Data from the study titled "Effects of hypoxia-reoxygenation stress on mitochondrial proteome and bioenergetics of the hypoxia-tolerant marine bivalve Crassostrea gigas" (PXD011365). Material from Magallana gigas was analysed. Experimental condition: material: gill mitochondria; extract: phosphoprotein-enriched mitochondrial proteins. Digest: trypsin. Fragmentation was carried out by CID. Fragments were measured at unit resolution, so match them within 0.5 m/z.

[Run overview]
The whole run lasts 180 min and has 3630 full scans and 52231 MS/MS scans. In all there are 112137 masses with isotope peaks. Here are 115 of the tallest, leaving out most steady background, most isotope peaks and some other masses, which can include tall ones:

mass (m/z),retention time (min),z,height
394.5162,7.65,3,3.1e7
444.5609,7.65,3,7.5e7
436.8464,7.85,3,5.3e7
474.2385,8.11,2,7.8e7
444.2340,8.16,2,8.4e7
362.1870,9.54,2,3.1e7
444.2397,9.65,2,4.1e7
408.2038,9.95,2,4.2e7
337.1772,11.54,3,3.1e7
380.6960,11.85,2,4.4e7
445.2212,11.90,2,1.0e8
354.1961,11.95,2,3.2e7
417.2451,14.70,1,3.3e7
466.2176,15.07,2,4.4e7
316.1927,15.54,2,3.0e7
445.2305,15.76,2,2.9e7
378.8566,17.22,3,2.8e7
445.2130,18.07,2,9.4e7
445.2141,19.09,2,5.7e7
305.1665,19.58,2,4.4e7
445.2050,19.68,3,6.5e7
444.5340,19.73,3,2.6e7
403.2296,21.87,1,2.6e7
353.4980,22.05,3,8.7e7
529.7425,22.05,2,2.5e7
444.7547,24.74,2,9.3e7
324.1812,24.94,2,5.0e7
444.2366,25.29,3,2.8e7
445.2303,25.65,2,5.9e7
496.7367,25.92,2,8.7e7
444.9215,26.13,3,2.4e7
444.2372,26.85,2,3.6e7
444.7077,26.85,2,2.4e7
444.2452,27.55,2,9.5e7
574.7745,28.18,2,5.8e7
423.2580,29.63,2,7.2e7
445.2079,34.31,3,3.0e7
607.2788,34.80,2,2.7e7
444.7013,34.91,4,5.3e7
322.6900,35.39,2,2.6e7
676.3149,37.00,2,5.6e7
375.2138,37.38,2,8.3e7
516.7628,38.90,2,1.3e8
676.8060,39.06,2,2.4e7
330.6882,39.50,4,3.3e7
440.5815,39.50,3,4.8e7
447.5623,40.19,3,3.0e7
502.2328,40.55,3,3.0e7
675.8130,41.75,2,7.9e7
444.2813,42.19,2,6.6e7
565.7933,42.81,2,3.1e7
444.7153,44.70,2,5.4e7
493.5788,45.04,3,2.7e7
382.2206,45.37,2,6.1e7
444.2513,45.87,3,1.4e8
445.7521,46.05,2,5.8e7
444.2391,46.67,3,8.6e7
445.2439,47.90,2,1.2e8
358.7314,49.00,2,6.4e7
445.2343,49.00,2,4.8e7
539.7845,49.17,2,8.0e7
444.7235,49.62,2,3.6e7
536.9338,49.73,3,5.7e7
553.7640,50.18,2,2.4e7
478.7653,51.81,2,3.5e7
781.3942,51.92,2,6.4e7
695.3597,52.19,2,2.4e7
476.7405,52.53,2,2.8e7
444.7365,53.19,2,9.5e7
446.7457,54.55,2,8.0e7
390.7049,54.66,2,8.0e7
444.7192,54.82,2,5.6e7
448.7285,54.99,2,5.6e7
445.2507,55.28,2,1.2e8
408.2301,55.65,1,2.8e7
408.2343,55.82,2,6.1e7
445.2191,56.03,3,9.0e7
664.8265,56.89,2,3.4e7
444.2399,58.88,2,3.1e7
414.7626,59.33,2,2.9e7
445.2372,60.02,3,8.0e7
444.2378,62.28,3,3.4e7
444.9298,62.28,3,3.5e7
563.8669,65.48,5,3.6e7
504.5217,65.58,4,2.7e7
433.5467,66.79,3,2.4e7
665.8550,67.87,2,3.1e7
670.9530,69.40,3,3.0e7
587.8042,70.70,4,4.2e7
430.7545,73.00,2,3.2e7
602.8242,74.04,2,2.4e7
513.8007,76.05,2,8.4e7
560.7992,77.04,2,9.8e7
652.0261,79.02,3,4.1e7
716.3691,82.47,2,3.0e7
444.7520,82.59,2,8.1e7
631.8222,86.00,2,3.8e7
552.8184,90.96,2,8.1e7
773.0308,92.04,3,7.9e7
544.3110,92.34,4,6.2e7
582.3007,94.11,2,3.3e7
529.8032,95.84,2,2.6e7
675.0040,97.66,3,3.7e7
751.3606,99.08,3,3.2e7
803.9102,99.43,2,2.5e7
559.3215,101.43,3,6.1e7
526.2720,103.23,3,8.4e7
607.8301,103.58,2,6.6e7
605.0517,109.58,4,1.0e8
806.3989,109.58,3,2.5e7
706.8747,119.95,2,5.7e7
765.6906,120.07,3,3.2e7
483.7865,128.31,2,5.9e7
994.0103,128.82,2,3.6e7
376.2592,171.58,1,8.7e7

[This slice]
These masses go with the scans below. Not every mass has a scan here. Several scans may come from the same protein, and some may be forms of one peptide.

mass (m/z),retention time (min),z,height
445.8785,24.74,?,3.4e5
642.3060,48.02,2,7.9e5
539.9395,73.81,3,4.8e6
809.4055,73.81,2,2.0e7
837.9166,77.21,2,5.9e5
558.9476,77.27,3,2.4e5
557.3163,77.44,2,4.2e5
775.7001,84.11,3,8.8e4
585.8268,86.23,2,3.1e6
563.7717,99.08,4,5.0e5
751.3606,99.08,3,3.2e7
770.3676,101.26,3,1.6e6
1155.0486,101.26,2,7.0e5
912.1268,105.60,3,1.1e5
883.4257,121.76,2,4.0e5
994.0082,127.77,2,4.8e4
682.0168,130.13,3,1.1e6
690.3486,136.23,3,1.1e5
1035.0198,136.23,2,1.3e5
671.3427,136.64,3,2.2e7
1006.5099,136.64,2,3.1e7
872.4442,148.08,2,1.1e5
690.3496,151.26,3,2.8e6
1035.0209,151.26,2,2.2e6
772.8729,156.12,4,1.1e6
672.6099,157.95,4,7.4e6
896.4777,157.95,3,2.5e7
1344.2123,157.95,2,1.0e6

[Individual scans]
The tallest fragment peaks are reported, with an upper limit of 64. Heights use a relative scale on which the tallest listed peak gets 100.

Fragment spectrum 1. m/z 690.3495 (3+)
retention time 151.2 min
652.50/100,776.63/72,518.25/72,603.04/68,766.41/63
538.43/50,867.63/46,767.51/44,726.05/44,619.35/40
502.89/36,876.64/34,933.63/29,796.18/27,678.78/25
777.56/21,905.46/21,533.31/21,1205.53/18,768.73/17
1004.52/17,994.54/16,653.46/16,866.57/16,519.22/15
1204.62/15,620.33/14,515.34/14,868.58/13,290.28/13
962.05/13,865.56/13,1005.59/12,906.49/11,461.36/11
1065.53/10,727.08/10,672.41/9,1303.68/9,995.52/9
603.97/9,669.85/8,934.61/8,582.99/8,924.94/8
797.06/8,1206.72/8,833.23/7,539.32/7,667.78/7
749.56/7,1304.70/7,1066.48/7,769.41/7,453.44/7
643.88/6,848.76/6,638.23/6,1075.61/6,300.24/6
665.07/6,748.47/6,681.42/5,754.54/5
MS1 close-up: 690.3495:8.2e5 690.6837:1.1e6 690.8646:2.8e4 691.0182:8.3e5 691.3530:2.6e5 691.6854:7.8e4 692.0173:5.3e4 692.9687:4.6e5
Annotation: y4 (461.36) | y5 (518.25) | y6 (619.35) | y7 (766.41) | y8 (865.56) | y9 (994.54) | y10 (1065.53) | y11^2+ (582.99) | y15^2+ (833.23) | y16^2+ (876.64) | b7 (905.46) | b8 (1004.52) | b8^2+ (502.89) | b9 (1075.61) | b9^2+ (538.43) | b10 (1204.62) | b10^2+ (603.04) | b11 (1303.68) | b11^2+ (652.50) | b12^2+ (726.05) | b13^2+ (776.63) | b16^2+ (933.63) | b17^2+ (962.05) | y7-H2O (748.47) | y16-H2O^2+ (867.63) | b2-H2O (300.24) | b4-H2O (515.34) | b14-H2O^2+ (796.18) | a2 (290.28) | b4 or y10^2+ (533.31) | y5 isotope (519.22) | y6 isotope (620.33) | b7 isotope (906.49) | y9 isotope (995.52) | b8 isotope (1005.59) | y10 isotope (1066.48) | b11 isotope (1304.70)
Rank 1: [Carbamidomethyl]-FLSQPFQVAEVFTGQEGK
Match confidence: 60%

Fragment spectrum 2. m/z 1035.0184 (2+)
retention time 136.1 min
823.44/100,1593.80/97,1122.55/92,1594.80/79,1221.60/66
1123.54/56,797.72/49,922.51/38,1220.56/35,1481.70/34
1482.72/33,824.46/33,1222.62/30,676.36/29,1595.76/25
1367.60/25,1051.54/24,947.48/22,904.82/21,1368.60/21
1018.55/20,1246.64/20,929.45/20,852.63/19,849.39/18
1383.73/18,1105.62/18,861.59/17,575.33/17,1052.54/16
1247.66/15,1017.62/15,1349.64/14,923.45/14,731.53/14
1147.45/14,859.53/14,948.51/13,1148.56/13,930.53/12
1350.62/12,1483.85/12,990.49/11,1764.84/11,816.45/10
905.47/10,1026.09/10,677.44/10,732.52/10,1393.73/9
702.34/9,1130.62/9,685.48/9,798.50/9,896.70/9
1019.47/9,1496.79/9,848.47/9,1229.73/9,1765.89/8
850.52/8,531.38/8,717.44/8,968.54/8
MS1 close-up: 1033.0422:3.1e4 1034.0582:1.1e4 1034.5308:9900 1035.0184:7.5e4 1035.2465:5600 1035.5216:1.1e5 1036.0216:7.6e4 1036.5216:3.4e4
Annotation: y5 (575.33) | y6 (676.36) | y7 (823.44) | y8 (922.51) | y9 (1051.54) | y10 (1122.55) | y11 (1221.60) | y12 (1349.64) | y13 (1496.79) | y14 (1593.80) | y14^2+ (797.72) | y15^2+ (861.59) | b7 (848.47) | b8 (947.48) | b9 (1018.55) | b10 (1147.45) | b11 (1246.64) | b12 (1393.73) | b6-H2O (702.34) | b8-H2O (929.45) | b10-NH3 (1130.62) | b11-NH3 (1229.73) | p-H2O^2+ (1026.09) | y6 isotope (677.44) | y7 isotope (824.46) | y8 isotope (923.45) | b8 isotope (948.51) | b9 isotope (1019.47) | y9 isotope (1052.54) | y10 isotope (1123.54) | y11 isotope (1222.62) | b11 isotope (1247.66) | y12 isotope (1350.62) | y14 isotope (1594.80)
Rank 1: FLSQPFQVAEVFTGQE[Carbamidomethyl]GK
Match confidence: 60%
Could also be: FLSQPFQVAEVFTGQEGK[Carbamidomethyl], 10%
The site of the modification is ambiguous.

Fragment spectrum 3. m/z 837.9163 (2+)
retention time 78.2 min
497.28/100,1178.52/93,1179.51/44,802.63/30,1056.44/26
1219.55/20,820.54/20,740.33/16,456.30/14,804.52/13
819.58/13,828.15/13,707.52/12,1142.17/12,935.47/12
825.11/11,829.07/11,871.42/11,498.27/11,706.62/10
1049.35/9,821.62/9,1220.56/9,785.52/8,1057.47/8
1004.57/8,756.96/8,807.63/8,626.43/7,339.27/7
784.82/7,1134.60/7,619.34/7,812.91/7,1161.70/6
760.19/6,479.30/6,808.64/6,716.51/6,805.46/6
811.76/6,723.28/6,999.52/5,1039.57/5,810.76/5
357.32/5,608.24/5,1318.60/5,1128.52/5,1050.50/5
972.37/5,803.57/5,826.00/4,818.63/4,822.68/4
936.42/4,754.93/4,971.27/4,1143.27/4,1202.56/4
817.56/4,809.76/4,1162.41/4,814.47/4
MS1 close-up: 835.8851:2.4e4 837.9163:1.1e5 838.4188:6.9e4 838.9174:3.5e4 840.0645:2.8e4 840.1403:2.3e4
Annotation: y5 (497.28) | y6 (626.43) | y7 (740.33) | y8 (871.42) | y9 (999.52) | y10 (1056.44) | y11 (1219.55) | y12 (1318.60) | y13^2+ (716.51) | b3 (357.32) | b4 (456.30) | b5 (619.34) | b7 (804.52) | b8 (935.47) | b10 (1178.52) | y5-H2O (479.30) | y6-H2O (608.24) | y7-NH3 (723.28) | y11-NH3 (1202.56) | y13-H2O^2+ (707.52) | b3-H2O (339.27) | y5 isotope (498.27) | b7 isotope (805.46) | b8 isotope (936.42) | y10 isotope (1057.47) | b10 isotope (1179.51) | y11 isotope (1220.56)
Rank 1: [Carbamidomethyl]-VSLVYGQMNEPPGAR
Match confidence: 85%

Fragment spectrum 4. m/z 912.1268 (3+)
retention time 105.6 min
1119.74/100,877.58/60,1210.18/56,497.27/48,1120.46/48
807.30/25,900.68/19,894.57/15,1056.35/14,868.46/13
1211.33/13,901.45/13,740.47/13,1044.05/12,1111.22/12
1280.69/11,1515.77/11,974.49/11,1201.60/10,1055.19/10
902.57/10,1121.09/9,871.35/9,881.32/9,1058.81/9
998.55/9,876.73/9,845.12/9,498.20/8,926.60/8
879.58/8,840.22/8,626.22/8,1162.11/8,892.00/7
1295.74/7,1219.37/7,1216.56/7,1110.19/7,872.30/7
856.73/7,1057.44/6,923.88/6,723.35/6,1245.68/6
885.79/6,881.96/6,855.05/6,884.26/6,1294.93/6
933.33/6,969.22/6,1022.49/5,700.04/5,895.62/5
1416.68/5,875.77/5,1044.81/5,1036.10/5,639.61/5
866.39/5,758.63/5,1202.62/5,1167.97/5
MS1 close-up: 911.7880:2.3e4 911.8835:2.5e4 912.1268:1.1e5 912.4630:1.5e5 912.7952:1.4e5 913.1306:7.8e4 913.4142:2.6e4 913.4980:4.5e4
Annotation: y5 (497.27) | y6 (626.22) | y7 (740.47) | y8 (871.35) | y10 (1056.35) | y11 (1219.37) | b13 (1416.68) | b14 (1515.77) | b14^2+ (758.63) | b16^2+ (868.46) | b19^2+ (1055.19) | b20^2+ (1119.74) | b21^2+ (1167.97) | y7-NH3 (723.35) | y11-H2O (1201.60) | b24^2+ or y24-H2O^2+ (1280.69) | y5 isotope (498.20) | y10 isotope (1057.44) | y11-H2O isotope (1202.62)
Rank 1: [Carbamidomethyl]-VISLTDDTSKVSLVYGQMNEPPGAR
Match confidence: 40%
Could also be: VISLTDD[Carbamidomethyl]TSKVSLVYGQMNEPPGAR, 15%; VISLTD[Carbamidomethyl]DTSKVSLVYGQMNEPPGAR, 15%; VISLTDDTSK[Carbamidomethyl]VSLVYGQMNEPPGAR, 5%
The site of the modification is ambiguous.

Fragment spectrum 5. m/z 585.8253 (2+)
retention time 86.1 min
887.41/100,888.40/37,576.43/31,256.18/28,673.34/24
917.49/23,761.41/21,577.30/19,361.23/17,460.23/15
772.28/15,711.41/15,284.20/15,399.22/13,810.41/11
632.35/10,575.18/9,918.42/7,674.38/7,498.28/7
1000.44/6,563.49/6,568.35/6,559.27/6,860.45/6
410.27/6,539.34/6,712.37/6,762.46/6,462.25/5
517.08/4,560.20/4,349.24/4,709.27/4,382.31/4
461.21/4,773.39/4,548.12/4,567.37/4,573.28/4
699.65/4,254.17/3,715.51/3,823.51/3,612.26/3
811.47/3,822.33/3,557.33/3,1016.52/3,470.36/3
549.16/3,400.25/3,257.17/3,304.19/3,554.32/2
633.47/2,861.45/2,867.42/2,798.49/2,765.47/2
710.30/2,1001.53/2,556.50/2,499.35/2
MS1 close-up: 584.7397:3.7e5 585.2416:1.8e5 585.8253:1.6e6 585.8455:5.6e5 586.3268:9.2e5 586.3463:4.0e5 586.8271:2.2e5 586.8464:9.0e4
Annotation: y2 (304.19) | y3 (361.23) | y4 (460.23) | y5 (559.27) | y6 (673.34) | y7 (772.28) | y8 (887.41) | y9 (1000.44) | b2 (284.20) | b3 (399.22) | b4 (498.28) | b5 (612.26) | b6 (711.41) | b7 (810.41) | b8 (867.42) | a2 (256.18) | a4 (470.36) | p-H2O^2+ (576.43) | b3 isotope (400.25) | y4 isotope (461.21) | b4 isotope (499.35) | y6 isotope (674.38) | b6 isotope (712.37) | y7 isotope (773.39) | b7 isotope (811.47) | y8 isotope (888.40) | y9 isotope (1001.53)
Rank 1: [Carbamidomethyl]-ILDVNVVGER
Match confidence: 85%

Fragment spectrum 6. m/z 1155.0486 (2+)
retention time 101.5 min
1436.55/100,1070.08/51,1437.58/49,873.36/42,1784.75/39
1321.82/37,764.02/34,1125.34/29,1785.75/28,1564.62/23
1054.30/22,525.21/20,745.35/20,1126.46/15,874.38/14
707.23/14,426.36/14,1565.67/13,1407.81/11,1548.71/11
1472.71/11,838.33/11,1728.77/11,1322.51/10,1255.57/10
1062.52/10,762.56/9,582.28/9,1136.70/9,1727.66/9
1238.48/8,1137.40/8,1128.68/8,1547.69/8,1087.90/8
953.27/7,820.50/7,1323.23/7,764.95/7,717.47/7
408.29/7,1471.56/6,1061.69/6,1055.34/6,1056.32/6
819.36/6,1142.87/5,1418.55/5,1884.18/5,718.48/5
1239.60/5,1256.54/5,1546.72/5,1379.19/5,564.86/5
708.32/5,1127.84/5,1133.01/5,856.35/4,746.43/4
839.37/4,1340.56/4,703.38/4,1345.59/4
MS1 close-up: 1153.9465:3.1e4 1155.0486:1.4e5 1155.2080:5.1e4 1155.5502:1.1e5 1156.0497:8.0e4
Annotation: y6 (707.23) | y7 (838.33) | y8 (953.27) | y9 (1054.30) | y10 (1125.34) | y11 (1238.48) | y13 (1436.55) | y14 (1564.62) | y15 (1727.66) | y16 (1784.75) | y20^2+ (1070.08) | b5 (525.21) | b6 (582.28) | b7 (745.35) | b8 (873.36) | b12 (1255.57) | b14 (1471.56) | y12-NH3 (1322.51) | y13-H2O (1418.55) | y14-H2O (1546.72) | y14-NH3 (1547.69) | b4-H2O (408.29) | b8-NH3 (856.35) | b17-H2O (1728.77) | y6 isotope (708.32) | b7 isotope (746.43) | y7 isotope (839.37) | b8 isotope (874.38) | y9 isotope (1055.34) | y10 isotope (1126.46) | y11 isotope (1239.60) | b12 isotope (1256.54) | y13 isotope (1437.58) | y14 isotope (1565.67) | y16 isotope (1785.75)
Rank 1: [Carbamidomethyl]-IPSAVGYQPTLATDMGSMQER
Match confidence: 90%

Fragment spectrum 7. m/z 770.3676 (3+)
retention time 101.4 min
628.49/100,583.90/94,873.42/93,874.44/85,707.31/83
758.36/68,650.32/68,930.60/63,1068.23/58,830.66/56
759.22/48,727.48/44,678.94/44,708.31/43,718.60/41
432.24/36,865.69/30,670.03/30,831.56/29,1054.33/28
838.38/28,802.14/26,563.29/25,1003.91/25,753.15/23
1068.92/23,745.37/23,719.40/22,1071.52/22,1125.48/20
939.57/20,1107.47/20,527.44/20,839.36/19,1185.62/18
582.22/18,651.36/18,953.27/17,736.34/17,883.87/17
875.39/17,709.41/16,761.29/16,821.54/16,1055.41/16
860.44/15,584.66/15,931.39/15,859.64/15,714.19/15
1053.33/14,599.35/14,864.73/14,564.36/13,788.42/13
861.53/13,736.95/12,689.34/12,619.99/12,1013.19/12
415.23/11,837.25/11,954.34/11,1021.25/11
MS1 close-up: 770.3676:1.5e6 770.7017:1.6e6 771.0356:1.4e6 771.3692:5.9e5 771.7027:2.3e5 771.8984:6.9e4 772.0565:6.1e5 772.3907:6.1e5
The same neutral mass as scan 6, in a different charge state and at about the same time. The peaks in common include that scan's b7, b8, y6, y7, y8, y9 and y10.
Annotation: y3 (432.24) | y4 (563.29) | y5 (650.32) | y6 (707.31) | y7 (838.38) | y8 (953.27) | y9 (1054.33) | y10 (1125.48) | y11^2+ (619.99) | y13^2+ (718.60) | b7 (745.37) | b8 (873.42) | b10 (1071.52) | b12^2+ (628.49) | b13^2+ (678.94) | b14^2+ (736.34) | b15^2+ (802.14) | b16^2+ (830.66) | b18^2+ (939.57) | b20^2+ (1068.23) | y3-NH3 (415.23) | y6-H2O (689.34) | b11-H2O^2+ (583.90) | b18-H2O^2+ (930.60) | b14-H2O^2+ or b7-H2O (727.48) | y5 isotope (651.36) | y6 isotope (708.31) | y7 isotope (839.36) | y8 isotope (954.34) | y9 isotope (1055.41)
Rank 1: [Carbamidomethyl]-IPSAVGYQPTLATDMGSMQER
Match confidence: 65%

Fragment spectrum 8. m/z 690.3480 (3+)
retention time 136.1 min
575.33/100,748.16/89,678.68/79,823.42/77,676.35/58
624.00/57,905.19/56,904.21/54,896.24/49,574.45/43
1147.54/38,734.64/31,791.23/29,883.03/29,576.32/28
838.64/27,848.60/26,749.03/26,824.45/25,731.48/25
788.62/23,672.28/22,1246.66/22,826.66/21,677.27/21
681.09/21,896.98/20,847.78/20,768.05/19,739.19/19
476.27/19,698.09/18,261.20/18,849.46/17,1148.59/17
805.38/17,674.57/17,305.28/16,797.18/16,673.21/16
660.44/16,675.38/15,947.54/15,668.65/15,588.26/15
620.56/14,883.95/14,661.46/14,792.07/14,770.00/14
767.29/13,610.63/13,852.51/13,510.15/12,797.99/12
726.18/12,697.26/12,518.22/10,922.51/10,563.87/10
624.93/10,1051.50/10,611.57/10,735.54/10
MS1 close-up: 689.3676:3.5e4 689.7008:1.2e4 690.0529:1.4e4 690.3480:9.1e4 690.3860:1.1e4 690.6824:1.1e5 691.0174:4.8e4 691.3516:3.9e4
Annotation: y4 (518.22) | y5 (575.33) | y6 (676.35) | y7 (823.42) | y8 (922.51) | y9 (1051.50) | y16^2+ (905.19) | b2 (261.20) | b4 (476.27) | b8 (947.54) | b10 (1147.54) | b10^2+ (574.45) | b11 (1246.66) | b11^2+ (624.00) | b13^2+ (748.16) | y7-H2O (805.38) | y5 isotope (576.32) | y6 isotope (677.27) | y7 isotope (824.45) | b10 isotope (1148.59)
Rank 1: FLSQPFQVAEVFTGQE[Carbamidomethyl]GK
Match confidence: 65%
Could also be: FLSQPFQVAEVFTGQEGK[Carbamidomethyl], 5%
The site of the modification is ambiguous.

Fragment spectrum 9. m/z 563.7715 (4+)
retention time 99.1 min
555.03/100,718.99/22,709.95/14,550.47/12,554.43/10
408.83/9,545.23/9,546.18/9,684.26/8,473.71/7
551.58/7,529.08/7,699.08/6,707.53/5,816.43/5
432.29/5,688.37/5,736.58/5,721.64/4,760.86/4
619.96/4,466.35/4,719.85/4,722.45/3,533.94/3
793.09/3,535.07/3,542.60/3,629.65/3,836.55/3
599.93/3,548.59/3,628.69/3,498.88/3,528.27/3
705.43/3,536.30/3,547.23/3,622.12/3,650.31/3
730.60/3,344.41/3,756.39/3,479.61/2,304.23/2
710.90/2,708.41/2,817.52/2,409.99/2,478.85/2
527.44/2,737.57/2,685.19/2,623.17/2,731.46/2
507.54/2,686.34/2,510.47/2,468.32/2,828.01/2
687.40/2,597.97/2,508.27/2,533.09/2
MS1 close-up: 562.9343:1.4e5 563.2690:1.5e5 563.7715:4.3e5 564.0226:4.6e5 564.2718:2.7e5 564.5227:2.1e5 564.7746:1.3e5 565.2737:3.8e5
Compared with scan 6, the neutral mass is about 57.03 Da lighter. Shifted by that mass: scan 6's b5 to 468.32, b7 to 688.37, b8 to 816.43.
Annotation: y2 (304.23) | y3 (432.29) | y13^2+ (718.99) | b5 (468.32) | b7 (688.37) | b8 (816.43) | b8^2+ (408.83) | y4-H2O (545.23) | y10-H2O^2+ (554.43) | y13-H2O^2+ (709.95) | b8 isotope (817.52)
Rank 1: IPSAVGYQPTLATDMGSMQER
Match confidence: 90%

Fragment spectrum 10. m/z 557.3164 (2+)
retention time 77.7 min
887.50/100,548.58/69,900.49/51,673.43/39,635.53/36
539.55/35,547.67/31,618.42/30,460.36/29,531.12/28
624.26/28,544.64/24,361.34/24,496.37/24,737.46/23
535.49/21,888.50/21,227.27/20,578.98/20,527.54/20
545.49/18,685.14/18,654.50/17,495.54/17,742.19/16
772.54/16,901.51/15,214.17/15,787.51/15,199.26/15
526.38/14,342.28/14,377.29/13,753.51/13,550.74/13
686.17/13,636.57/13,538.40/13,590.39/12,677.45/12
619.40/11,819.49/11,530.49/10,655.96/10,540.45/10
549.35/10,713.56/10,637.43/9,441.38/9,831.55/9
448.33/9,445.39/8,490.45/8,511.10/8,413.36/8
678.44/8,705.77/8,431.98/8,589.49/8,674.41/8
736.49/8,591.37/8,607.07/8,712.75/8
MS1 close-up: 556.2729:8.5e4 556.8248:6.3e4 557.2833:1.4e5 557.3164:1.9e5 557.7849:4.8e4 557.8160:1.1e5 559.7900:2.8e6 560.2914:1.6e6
Against scan 5, this peptide measures about 57.02 Da lighter. Recurring here: that scan's y3, y4, y6, y7 and y8. Moved by the same mass: that scan's b2 to 227.27, b3 to 342.28, b4 to 441.38, b6 to 654.50, b7 to 753.51.
Annotation: y3 (361.34) | y4 (460.36) | y6 (673.43) | y7 (772.54) | y8 (887.50) | b2 (227.27) | b3 (342.28) | b4 (441.38) | b6 (654.50) | b7 (753.51) | b5-NH3 (538.40) | b7-NH3 (736.49) | a2 (199.26) | a4 (413.36) | p-H2O^2+ (548.58) | y6 isotope (674.41) | y8 isotope (888.50)
Rank 1: ILDVNVVGER
Match confidence: 99%

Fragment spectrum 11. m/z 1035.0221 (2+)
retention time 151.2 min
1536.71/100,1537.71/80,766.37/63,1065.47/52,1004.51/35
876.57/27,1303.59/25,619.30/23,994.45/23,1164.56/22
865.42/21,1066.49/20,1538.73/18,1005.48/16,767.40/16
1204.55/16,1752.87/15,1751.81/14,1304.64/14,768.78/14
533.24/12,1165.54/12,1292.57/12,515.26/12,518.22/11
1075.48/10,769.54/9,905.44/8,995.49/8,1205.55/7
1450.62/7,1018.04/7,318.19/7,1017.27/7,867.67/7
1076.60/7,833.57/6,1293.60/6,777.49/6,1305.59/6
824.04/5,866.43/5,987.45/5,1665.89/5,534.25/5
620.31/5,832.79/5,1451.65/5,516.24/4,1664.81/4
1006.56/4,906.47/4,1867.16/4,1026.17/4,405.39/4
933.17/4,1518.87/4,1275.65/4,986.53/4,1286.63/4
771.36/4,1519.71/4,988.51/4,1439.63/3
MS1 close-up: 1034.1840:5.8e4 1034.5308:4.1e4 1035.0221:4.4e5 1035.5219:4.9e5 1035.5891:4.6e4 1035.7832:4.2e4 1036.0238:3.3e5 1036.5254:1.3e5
Annotation: y5 (518.22) | y6 (619.30) | y7 (766.37) | y8 (865.42) | y9 (994.45) | y10 (1065.47) | y11 (1164.56) | y12 (1292.57) | y13 (1439.63) | y14 (1536.71) | y14^2+ (768.78) | y15 (1664.81) | y15^2+ (832.79) | y16 (1751.81) | y16^2+ (876.57) | y17^2+ (933.17) | b2 (318.19) | b4 (533.24) | b6 (777.49) | b7 (905.44) | b8 (1004.51) | b9 (1075.48) | b10 (1204.55) | b11 (1303.59) | b12 (1450.62) | y15-H2O^2+ (824.04) | b4-H2O (515.26) | b8-H2O (986.53) | b8-NH3 (987.45) | b11-NH3 (1286.63) | p-H2O^2+ (1026.17) | b4 isotope (534.25) | y6 isotope (620.31) | y7 isotope (767.40) | y8 isotope (866.43) | b7 isotope (906.47) | b8-NH3 isotope (988.51) | y9 isotope (995.49) | b8 isotope (1005.48) | y10 isotope (1066.49) | b9 isotope (1076.60) | y11 isotope (1165.54) | b10 isotope (1205.55) | y12 isotope (1293.60) | b11 isotope (1304.64) | b12 isotope (1451.65) | y14 isotope (1537.71) | y15 isotope (1665.89) | y16 isotope (1752.87)
Rank 1: [Carbamidomethyl]-FLSQPFQVAEVFTGQEGK
Match confidence: 85%

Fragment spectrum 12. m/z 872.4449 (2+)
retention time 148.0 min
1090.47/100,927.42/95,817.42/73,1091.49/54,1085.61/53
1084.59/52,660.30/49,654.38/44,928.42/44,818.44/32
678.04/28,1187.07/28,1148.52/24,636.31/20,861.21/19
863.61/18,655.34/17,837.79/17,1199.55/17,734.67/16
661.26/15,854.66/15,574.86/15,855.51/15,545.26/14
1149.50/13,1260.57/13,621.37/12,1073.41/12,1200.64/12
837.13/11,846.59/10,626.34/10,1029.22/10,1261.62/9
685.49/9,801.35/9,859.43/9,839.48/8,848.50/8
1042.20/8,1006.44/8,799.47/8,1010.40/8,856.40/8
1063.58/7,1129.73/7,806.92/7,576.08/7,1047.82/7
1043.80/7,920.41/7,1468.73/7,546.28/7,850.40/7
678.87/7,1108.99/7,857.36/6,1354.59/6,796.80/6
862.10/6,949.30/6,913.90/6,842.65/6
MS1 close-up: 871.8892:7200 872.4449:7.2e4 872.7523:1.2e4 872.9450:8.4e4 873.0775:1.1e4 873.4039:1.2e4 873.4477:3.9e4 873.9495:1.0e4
Annotation: y5 (545.26) | y6 (660.30) | y9 (927.42) | y10 (1090.47) | y12 (1260.57) | b7 (654.38) | b8 (817.42) | b11 (1084.59) | b12 (1199.55) | b7-H2O (636.31) | b8-H2O (799.47) | a7 (626.34) | p-H2O^2+ (863.61) | y5 isotope (546.28) | b7 isotope (655.34) | y6 isotope (661.26) | b8 isotope (818.44) | y9 isotope (928.42) | y10 isotope (1091.49) | b12 isotope (1200.64) | y12 isotope (1261.62)
Rank 1: GIAELGIYPAVDPLDSN
Match confidence: 85%

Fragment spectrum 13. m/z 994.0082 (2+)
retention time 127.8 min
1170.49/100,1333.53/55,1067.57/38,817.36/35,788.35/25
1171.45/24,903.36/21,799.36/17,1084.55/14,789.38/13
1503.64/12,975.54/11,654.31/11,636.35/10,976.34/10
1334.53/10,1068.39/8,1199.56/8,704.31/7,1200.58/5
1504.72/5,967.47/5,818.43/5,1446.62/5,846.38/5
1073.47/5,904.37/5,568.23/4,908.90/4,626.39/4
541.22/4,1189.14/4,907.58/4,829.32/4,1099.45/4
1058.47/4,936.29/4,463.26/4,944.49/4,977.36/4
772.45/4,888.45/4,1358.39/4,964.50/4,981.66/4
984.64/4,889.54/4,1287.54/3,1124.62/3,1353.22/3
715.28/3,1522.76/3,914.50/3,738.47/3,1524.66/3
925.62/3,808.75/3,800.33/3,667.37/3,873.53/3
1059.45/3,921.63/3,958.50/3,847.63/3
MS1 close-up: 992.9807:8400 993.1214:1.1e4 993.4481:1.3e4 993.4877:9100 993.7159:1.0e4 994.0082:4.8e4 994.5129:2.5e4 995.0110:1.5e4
Compared with scan 12, this peptide measures about 243.13 Da heavier. Shared peaks include that scan's b7, b8, b11 and b12. Shifted by that mass: scan 12's y5 to 788.35 (y7 here), y6 to 903.36 (y8 here), y9 to 1170.49 (y11 here), y10 to 1333.53 (y12 here), y12 to 1503.64 (y14 here).
Annotation: y4 (463.26) | y7 (788.35) | y8 (903.36) | y10 (1073.47) | y11 (1170.49) | y12 (1333.53) | y12^2+ (667.37) | y13 (1446.62) | y14 (1503.64) | y16^2+ (873.53) | y17^2+ (908.90) | b6 (541.22) | b7 (654.31) | b8 (817.36) | b9 (914.50) | b11 (1084.55) | b12 (1199.56) | b15 (1524.66) | b7-H2O (636.35) | b8-H2O (799.36) | b10-H2O (967.47) | a7 (626.39) | b8-H2O isotope (800.33) | b8 isotope (818.43) | y8 isotope (904.37) | y11 isotope (1171.45) | b12 isotope (1200.58) | y12 isotope (1334.53) | y14 isotope (1504.72)
Rank 1: GIAELGIYPAVDPLDSNSR
Match confidence: 99%

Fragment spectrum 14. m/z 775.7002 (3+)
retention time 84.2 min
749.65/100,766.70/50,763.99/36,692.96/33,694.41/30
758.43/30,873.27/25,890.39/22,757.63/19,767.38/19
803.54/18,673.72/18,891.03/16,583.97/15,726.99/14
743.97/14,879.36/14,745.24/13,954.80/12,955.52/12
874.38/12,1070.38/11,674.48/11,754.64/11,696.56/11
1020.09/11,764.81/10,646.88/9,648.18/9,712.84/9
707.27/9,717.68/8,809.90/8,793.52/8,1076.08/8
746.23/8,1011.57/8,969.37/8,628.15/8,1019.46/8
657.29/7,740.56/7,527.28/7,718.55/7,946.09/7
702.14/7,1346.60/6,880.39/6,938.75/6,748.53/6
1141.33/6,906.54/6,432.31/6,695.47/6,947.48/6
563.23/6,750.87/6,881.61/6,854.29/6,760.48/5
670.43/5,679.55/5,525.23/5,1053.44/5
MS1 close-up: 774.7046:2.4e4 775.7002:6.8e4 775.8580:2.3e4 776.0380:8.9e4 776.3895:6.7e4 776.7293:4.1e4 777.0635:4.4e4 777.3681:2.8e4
Annotation: y3 (432.31) | y4 (563.23) | y6 (707.27) | y7 (854.29) | y8 (969.37) | y9 (1070.38) | y10 (1141.33) | y13^2+ (726.99) | b5 (525.23) | b7 (745.24) | b8 (873.27) | b15^2+ (809.90) | b18^2+ (947.48) | b19^2+ (1011.57) | b20^2+ (1076.08) | b11-H2O^2+ (583.97) | b7 isotope (746.23) | b8 isotope (874.38)
Rank 1: [Carbamidomethyl]-IPSAVGYQPTLATDM[Oxidation]GSMQER
Match confidence: 35%

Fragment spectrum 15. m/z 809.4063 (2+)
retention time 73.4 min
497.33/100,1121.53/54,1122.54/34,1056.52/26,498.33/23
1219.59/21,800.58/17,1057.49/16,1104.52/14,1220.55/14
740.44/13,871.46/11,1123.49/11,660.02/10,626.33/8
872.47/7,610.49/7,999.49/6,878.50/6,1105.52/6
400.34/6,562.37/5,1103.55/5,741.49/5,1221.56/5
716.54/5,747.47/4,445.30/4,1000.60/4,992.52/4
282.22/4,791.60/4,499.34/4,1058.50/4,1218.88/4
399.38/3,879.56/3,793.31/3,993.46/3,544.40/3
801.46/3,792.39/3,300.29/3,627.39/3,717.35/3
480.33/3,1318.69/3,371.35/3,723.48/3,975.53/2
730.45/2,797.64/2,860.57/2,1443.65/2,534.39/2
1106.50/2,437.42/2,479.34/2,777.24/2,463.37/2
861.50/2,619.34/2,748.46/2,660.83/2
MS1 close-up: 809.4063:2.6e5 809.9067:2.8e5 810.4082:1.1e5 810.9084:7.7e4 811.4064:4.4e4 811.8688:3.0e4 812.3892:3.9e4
Compared with scan 3, this peptide measures about 57.02 Da lighter. The peaks in common include that scan's y6, y7, y8, y9, y10, y11, y12 and y13^2+. Shifted by that mass: scan 3's b3 to 300.29, b4 to 399.38, b5 to 562.37, b7 to 747.47, b8 to 878.50.
Annotation: y4 (400.34) | y5 (497.33) | y6 (626.33) | y7 (740.44) | y8 (871.46) | y9 (999.49) | y10 (1056.52) | y11 (1219.59) | y11^2+ (610.49) | y12 (1318.69) | y12^2+ (660.02) | y13^2+ (716.54) | b3 (300.29) | b4 (399.38) | b5 (562.37) | b6 (619.34) | b7 (747.47) | b8 (878.50) | b9 (992.52) | b10 (1121.53) | b14 (1443.65) | y5-H2O (479.34) | y5-NH3 (480.33) | y7-NH3 (723.48) | b3-H2O (282.22) | b5-H2O (544.40) | b7-NH3 (730.45) | b8-H2O (860.57) | b9-NH3 (975.53) | b10-H2O (1103.55) | b10-NH3 (1104.52) | a4 (371.35) | a5 (534.39) | p-H2O^2+ (800.58) | y5 isotope (498.33) | y6 isotope (627.39) | y7 isotope (741.49) | b7 isotope (748.46) | y8 isotope (872.47) | b8 isotope (879.56) | b9 isotope (993.46) | y9 isotope (1000.60) | y10 isotope (1057.49) | b10-NH3 isotope (1105.52) | b10 isotope (1122.54) | y11 isotope (1220.55)
Rank 1: VSLVYGQMNEPPGAR
Match confidence: 99%

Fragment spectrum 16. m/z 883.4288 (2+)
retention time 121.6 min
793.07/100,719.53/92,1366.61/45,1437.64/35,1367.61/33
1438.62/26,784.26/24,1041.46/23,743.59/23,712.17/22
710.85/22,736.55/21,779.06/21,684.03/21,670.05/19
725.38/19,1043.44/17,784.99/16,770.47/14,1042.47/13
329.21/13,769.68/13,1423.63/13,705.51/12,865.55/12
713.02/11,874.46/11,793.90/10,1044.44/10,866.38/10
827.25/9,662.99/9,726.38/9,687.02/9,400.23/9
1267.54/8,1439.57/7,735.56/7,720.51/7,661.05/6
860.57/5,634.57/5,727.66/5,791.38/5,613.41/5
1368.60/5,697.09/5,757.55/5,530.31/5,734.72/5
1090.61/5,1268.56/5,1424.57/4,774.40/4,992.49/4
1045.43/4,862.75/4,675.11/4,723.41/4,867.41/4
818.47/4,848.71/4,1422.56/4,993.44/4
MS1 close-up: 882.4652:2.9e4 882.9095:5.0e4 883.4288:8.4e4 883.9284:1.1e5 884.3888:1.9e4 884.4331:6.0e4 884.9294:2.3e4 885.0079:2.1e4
Annotation: y2 (329.21) | y3 (400.23) | y6 (725.38) | y9 (1090.61) | b7 (791.38) | b9 (1041.46) | b11 (1267.54) | b12 (1366.61) | b12^2+ (684.03) | b13 (1437.64) | b13^2+ (719.53) | b14^2+ (793.07) | b7-NH3 (774.40) | p-H2O^2+ (874.46) | y6 isotope (726.38) | b9 isotope (1042.47) | b11 isotope (1268.56) | b12 isotope (1367.61) | b13 isotope (1438.62)
Rank 1: VLNGEYDHIPEVAFY
Match confidence: 99%

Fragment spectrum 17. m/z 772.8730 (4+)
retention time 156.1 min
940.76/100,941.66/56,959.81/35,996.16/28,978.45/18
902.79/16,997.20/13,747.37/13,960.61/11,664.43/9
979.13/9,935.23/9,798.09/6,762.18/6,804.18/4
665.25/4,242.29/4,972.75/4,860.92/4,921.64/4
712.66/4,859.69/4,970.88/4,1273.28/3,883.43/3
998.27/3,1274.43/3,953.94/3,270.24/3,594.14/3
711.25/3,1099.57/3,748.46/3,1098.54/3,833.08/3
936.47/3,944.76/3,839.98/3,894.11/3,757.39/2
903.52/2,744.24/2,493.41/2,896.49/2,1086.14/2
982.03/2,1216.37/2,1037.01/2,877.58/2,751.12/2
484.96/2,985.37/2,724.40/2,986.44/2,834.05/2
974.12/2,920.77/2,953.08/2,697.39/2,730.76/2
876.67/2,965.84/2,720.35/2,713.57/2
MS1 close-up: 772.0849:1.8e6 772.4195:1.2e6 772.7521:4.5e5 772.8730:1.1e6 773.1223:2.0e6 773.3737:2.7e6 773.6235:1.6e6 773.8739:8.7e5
Annotation: none made
Rank 1: unknown

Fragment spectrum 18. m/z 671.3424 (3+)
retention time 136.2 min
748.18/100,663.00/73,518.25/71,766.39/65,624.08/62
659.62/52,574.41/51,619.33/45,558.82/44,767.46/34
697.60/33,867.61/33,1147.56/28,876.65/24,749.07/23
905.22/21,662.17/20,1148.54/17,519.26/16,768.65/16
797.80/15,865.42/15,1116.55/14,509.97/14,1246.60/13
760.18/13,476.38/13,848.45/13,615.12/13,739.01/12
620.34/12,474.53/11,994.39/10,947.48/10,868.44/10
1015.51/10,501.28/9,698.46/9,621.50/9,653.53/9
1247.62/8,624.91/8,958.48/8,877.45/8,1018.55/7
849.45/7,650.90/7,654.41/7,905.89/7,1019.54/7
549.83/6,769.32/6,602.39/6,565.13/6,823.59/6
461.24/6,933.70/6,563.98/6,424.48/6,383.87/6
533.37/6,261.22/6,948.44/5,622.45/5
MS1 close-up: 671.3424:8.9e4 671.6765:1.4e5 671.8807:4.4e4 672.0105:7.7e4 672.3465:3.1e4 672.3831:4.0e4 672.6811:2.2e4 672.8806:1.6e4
Relative to scan 11, this peptide measures about 57.02 Da lighter. The peaks in common include that scan's y5, y6, y7, y8, y9 and y16^2+. Moved by the same mass: scan 11's b2 to 261.22, b4 to 476.38, b7 to 848.45, b8 to 947.48, b9 to 1018.55.
Annotation: y4 (461.24) | y5 (518.25) | y6 (619.33) | y7 (766.39) | y7^2+ (383.87) | y8 (865.42) | y9 (994.39) | y10^2+ (533.37) | y16^2+ (876.65) | b2 (261.22) | b4 (476.38) | b7 (848.45) | b8 (947.48) | b9 (1018.55) | b9^2+ (509.97) | b10 (1147.56) | b10^2+ (574.41) | b11 (1246.60) | b11^2+ (624.08) | b12^2+ (697.60) | b13^2+ (748.18) | b16^2+ (905.22) | y16-H2O^2+ (867.61) | b13-H2O^2+ (739.01) | y5 isotope (519.26) | y6 isotope (620.34) | y7 isotope (767.46) | b7 isotope (849.45) | b8 isotope (948.44) | b10 isotope (1148.54) | b11 isotope (1247.62)
Rank 1: FLSQPFQVAEVFTGQEGK
Match confidence: 99%

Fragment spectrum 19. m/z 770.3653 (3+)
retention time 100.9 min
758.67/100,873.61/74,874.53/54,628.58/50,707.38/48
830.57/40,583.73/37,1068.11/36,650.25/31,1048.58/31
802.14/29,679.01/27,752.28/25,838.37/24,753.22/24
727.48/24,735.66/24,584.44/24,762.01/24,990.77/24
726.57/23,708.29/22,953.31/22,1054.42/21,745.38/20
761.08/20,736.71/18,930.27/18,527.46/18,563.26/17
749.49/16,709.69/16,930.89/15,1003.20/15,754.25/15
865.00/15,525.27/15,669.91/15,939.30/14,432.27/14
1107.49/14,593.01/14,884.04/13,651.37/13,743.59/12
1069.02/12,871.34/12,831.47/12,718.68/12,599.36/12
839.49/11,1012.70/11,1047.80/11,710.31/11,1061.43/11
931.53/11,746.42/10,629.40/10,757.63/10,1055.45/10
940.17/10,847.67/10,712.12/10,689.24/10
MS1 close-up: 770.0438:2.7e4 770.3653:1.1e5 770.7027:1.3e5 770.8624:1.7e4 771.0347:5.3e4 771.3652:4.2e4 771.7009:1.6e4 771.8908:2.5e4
The same neutral mass as scan 6, in a different charge state. Recurring here: scan 6's b5, b7, y6, y7, y8 and y9.
Annotation: y3 (432.27) | y4 (563.26) | y5 (650.25) | y6 (707.38) | y7 (838.37) | y8 (953.31) | y9 (1054.42) | b5 (525.27) | b7 (745.38) | b11^2+ (593.01) | b12^2+ (628.58) | b13^2+ (679.01) | b15^2+ (802.14) | b16^2+ (830.57) | b20^2+ (1068.11) | b11-H2O^2+ (583.73) | b8 or b17^2+ (873.61) | y5 isotope (651.37) | y6 isotope (708.29) | b7 isotope (746.42) | y7 isotope (839.49) | y9 isotope (1055.45)
Rank 1: [Carbamidomethyl]-IPSAVGYQPTLATDMGSMQER
Match confidence: 65%

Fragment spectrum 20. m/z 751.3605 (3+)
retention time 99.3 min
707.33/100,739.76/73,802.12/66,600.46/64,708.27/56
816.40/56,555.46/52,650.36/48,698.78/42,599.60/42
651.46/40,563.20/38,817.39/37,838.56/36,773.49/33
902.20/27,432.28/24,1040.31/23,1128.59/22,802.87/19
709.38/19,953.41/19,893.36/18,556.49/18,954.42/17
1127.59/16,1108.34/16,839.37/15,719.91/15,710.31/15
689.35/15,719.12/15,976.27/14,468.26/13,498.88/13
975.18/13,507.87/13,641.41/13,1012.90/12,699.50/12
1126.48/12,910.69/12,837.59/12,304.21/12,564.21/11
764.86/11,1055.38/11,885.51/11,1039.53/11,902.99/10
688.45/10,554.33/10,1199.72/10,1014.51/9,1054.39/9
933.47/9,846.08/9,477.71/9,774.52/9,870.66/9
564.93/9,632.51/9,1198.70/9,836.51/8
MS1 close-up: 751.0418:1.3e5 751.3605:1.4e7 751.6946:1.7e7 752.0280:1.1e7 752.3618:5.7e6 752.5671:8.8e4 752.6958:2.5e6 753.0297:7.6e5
The same neutral mass as scan 9, at another charge and at about the same time. The peaks in common include scan 9's b5, b7, b8, y2, y3 and y13^2+.
Annotation: y2 (304.21) | y3 (432.28) | y5 (650.36) | y6 (707.33) | y7 (838.56) | y8 (953.41) | y9 (1054.39) | y13^2+ (719.12) | b5 (468.26) | b7 (688.45) | b8 (816.40) | b10 (1014.51) | b10^2+ (507.87) | b11 (1127.59) | b12 (1198.70) | b15^2+ (773.49) | b16^2+ (802.12) | b19^2+ (975.18) | b20^2+ (1039.53) | y6-H2O (689.35) | b10-H2O^2+ (498.88) | b11-H2O^2+ (555.46) | b13-H2O^2+ (641.41) | b17-H2O^2+ (836.51) | b18-H2O^2+ (902.20) | a9 (885.51) | y4 or y10^2+ (563.20) | y6 isotope (708.27) | b8 isotope (817.39) | y7 isotope (839.37)
Rank 1: IPSAVGYQPTLATDMGSMQER
Match confidence: 99%

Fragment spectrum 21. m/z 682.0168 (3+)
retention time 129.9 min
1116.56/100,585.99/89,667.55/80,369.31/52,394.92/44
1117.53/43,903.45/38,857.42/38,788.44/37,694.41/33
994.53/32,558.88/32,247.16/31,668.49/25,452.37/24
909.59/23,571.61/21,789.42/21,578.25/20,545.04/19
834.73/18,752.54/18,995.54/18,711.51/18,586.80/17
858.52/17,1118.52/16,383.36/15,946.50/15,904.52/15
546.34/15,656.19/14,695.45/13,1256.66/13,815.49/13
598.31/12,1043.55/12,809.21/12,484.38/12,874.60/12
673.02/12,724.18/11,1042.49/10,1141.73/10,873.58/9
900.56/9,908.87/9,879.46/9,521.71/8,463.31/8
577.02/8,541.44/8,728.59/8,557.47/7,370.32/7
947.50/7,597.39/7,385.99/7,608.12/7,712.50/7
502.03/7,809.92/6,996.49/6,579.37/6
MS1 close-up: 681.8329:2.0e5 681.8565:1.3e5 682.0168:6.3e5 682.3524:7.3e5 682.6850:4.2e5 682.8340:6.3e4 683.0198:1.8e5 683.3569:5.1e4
Compared with scan 13, this peptide measures about 57.03 Da heavier. Shared peaks include scan 13's y4, y7, y8, y12^2+, y16^2+ and y17^2+. Shifted by that mass: scan 13's b6 to 598.31, b7 to 711.51, b8 to 874.60, b11 to 1141.73, b12 to 1256.66.
Annotation: y4 (463.31) | y5 (578.25) | y7 (788.44) | y7^2+ (394.92) | y8 (903.45) | y8^2+ (452.37) | y9^2+ (502.03) | y11^2+ (585.99) | y12^2+ (667.55) | y13^2+ (724.18) | y14^2+ (752.54) | y15^2+ (809.21) | y16^2+ (873.58) | y17^2+ (908.87) | b5 (541.44) | b6 (598.31) | b7 (711.51) | b8 (874.60) | b10 (1042.49) | b10^2+ (521.71) | b11 (1141.73) | b11^2+ (571.61) | b12 (1256.66) | y11-H2O^2+ (577.02) | y5 isotope (579.37) | b7 isotope (712.50) | y7 isotope (789.42) | y8 isotope (904.52)
Rank 1: [Carbamidomethyl]-GIAELGIYPAVDPLDSNSR
Match confidence: 60%

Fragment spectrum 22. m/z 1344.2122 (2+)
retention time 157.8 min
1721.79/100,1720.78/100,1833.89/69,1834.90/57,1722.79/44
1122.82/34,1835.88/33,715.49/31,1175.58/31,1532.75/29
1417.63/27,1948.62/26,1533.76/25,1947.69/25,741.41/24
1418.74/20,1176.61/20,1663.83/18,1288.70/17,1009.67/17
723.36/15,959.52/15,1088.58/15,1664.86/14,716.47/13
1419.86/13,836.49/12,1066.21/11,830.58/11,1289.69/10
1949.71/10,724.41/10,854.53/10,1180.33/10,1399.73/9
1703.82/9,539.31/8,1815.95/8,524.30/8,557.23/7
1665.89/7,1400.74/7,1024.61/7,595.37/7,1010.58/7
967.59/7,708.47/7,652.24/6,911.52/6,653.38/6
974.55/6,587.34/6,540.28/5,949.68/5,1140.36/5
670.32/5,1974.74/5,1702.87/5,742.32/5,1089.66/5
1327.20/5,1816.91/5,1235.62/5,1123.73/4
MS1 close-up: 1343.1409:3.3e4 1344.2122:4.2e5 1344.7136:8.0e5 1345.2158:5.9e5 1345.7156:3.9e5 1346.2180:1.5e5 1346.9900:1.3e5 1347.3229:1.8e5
Annotation: y5 (587.34) | y6 (715.49) | y7 (830.58) | y8 (959.52) | y9 (1088.58) | y10 (1175.58) | y11 (1288.70) | y12 (1417.63) | y13 (1532.75) | y14 (1663.83) | y15 (1720.78) | y16 (1833.89) | y18^2+ (1009.67) | y19^2+ (1066.21) | y20^2+ (1122.82) | y21^2+ (1180.33) | b5 (557.23) | b6 (670.32) | b7 (741.41) | b8 (854.53) | b9 (967.59) | b10 (1024.61) | b13 (1399.73) | y15-H2O (1702.87) | y15-NH3 (1703.82) | y16-H2O (1815.95) | b5-H2O (539.31) | b6-H2O (652.24) | b7-H2O (723.36) | b8-H2O (836.49) | b9-H2O (949.68) | y6 isotope (716.47) | b7 isotope (742.32) | y9 isotope (1089.66) | y10 isotope (1176.61) | y11 isotope (1289.69) | y12 isotope (1418.74) | y13 isotope (1533.76) | y14 isotope (1664.86) | y15 isotope (1721.79) | y16 isotope (1834.90)
Rank 1: SLQDIIAILGMDELSEEDKLTVVR
Match confidence: 99%

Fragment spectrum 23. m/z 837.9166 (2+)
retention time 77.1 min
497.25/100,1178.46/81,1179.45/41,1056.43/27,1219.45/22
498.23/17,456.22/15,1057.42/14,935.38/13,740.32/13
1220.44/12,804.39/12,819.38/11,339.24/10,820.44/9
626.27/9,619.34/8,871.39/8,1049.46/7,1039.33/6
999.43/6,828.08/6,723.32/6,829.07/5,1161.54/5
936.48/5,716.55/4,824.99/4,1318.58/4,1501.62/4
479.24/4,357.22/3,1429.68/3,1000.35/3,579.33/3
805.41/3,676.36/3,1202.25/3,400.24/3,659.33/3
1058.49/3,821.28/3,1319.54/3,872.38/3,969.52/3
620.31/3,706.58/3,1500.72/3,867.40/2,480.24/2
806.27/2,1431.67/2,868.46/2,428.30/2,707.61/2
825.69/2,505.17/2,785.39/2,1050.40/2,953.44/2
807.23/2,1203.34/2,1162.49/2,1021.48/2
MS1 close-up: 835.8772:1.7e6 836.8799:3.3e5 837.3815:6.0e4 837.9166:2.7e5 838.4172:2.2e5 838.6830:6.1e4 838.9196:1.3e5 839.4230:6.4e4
Same precursor as scan 3. Recurring here: that scan's y5, y6, y7, y8, y9, y10, y11 and y12.
Annotation: y4 (400.24) | y5 (497.25) | y6 (626.27) | y7 (740.32) | y8 (871.39) | y9 (999.43) | y10 (1056.43) | y11 (1219.45) | y12 (1318.58) | y13 (1431.67) | b3 (357.22) | b4 (456.22) | b5 (619.34) | b6 (676.36) | b7 (804.39) | b8 (935.38) | b9 (1049.46) | b10 (1178.46) | b13 (1429.68) | y5-H2O (479.24) | y7-NH3 (723.32) | y10-NH3 (1039.33) | y14-NH3 (1501.62) | b3-H2O (339.24) | b10-NH3 (1161.54) | a4 (428.30) | a9 (1021.48) | y5 isotope (498.23) | b5 isotope (620.31) | b7 isotope (805.41) | y8 isotope (872.38) | b8 isotope (936.48) | y9 isotope (1000.35) | b9 isotope (1050.40) | y10 isotope (1057.42) | b10-NH3 isotope (1162.49) | b10 isotope (1179.45) | y11 isotope (1220.44) | y12 isotope (1319.54)
Rank 1: [Carbamidomethyl]-VSLVYGQMNEPPGAR
Match confidence: 75%

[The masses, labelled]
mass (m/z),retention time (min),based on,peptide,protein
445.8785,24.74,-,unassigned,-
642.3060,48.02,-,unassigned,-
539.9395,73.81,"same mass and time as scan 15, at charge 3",VSLVYGQMNEPPGAR,ATP synthase subunit beta (A0A8W8M9U1)
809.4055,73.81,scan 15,VSLVYGQMNEPPGAR,ATP synthase subunit beta (A0A8W8M9U1)
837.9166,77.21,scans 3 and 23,[Carbamidomethyl]-VSLVYGQMNEPPGAR,ATP synthase subunit beta (A0A8W8M9U1)
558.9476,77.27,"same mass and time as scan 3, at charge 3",[Carbamidomethyl]-VSLVYGQMNEPPGAR,ATP synthase subunit beta (A0A8W8M9U1)
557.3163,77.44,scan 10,ILDVNVVGER,ATP synthase subunit beta (A0A8W8M9U1)
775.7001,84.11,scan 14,[Carbamidomethyl]-IPSAVGYQPTLATDM[Oxidation]GSMQER (only a guess),"ATP synthase subunit beta (A0A8W8M9U1), if the peptide is right"
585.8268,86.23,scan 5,[Carbamidomethyl]-ILDVNVVGER,ATP synthase subunit beta (A0A8W8M9U1)
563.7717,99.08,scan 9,IPSAVGYQPTLATDMGSMQER,ATP synthase subunit beta (A0A8W8M9U1)
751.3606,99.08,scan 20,IPSAVGYQPTLATDMGSMQER,ATP synthase subunit beta (A0A8W8M9U1)
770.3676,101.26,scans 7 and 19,[Carbamidomethyl]-IPSAVGYQPTLATDMGSMQER (uncertain),"ATP synthase subunit beta (A0A8W8M9U1), if the peptide is right"
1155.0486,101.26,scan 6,[Carbamidomethyl]-IPSAVGYQPTLATDMGSMQER,ATP synthase subunit beta (A0A8W8M9U1)
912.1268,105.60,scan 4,[Carbamidomethyl]-VISLTDDTSKVSLVYGQMNEPPGAR (only a guess),"ATP synthase subunit beta (A0A8W8M9U1), if the peptide is right"
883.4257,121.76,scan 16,VLNGEYDHIPEVAFY,ATP synthase subunit beta (A0A8W8M9U1)
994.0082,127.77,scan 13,GIAELGIYPAVDPLDSNSR,ATP synthase subunit beta (A0A8W8M9U1)
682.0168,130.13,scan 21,[Carbamidomethyl]-GIAELGIYPAVDPLDSNSR (uncertain),"ATP synthase subunit beta (A0A8W8M9U1), if the peptide is right"
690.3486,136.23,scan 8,FLSQPFQVAEVFTGQE[Carbamidomethyl]GK (uncertain),"ATP synthase subunit beta (A0A8W8M9U1), if the peptide is right"
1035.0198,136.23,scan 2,FLSQPFQVAEVFTGQE[Carbamidomethyl]GK (uncertain),"ATP synthase subunit beta (A0A8W8M9U1), if the peptide is right"
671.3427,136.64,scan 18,FLSQPFQVAEVFTGQEGK,ATP synthase subunit beta (A0A8W8M9U1)
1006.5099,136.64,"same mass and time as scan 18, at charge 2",FLSQPFQVAEVFTGQEGK,ATP synthase subunit beta (A0A8W8M9U1)
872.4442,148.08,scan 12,GIAELGIYPAVDPLDSN,ATP synthase subunit beta (A0A8W8M9U1)
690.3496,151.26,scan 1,[Carbamidomethyl]-FLSQPFQVAEVFTGQEGK (uncertain),"ATP synthase subunit beta (A0A8W8M9U1), if the peptide is right"
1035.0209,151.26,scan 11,[Carbamidomethyl]-FLSQPFQVAEVFTGQEGK,ATP synthase subunit beta (A0A8W8M9U1)
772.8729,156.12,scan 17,unassigned,-
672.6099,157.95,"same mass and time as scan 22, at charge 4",SLQDIIAILGMDELSEEDKLTVVR,ATP synthase subunit beta (A0A8W8M9U1)
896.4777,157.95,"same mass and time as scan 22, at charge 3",SLQDIIAILGMDELSEEDKLTVVR,ATP synthase subunit beta (A0A8W8M9U1)
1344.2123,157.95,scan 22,SLQDIIAILGMDELSEEDKLTVVR,ATP synthase subunit beta (A0A8W8M9U1)

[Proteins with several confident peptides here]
- Scans 3, 5, 6, 9, 10, 11, 12, 13, 15, 16, 18, 20 and 22: 8 peptides of ATP synthase subunit beta (A0A8W8M9U1, Magallana gigas). These scans cover residues 263-277, 323-343, 386-414, 431-454, 461-478 and 492-506 of its 526 residues. Scans 1, 2, 4, 7, 8, 14, 19, 21 and 23 may belong here too.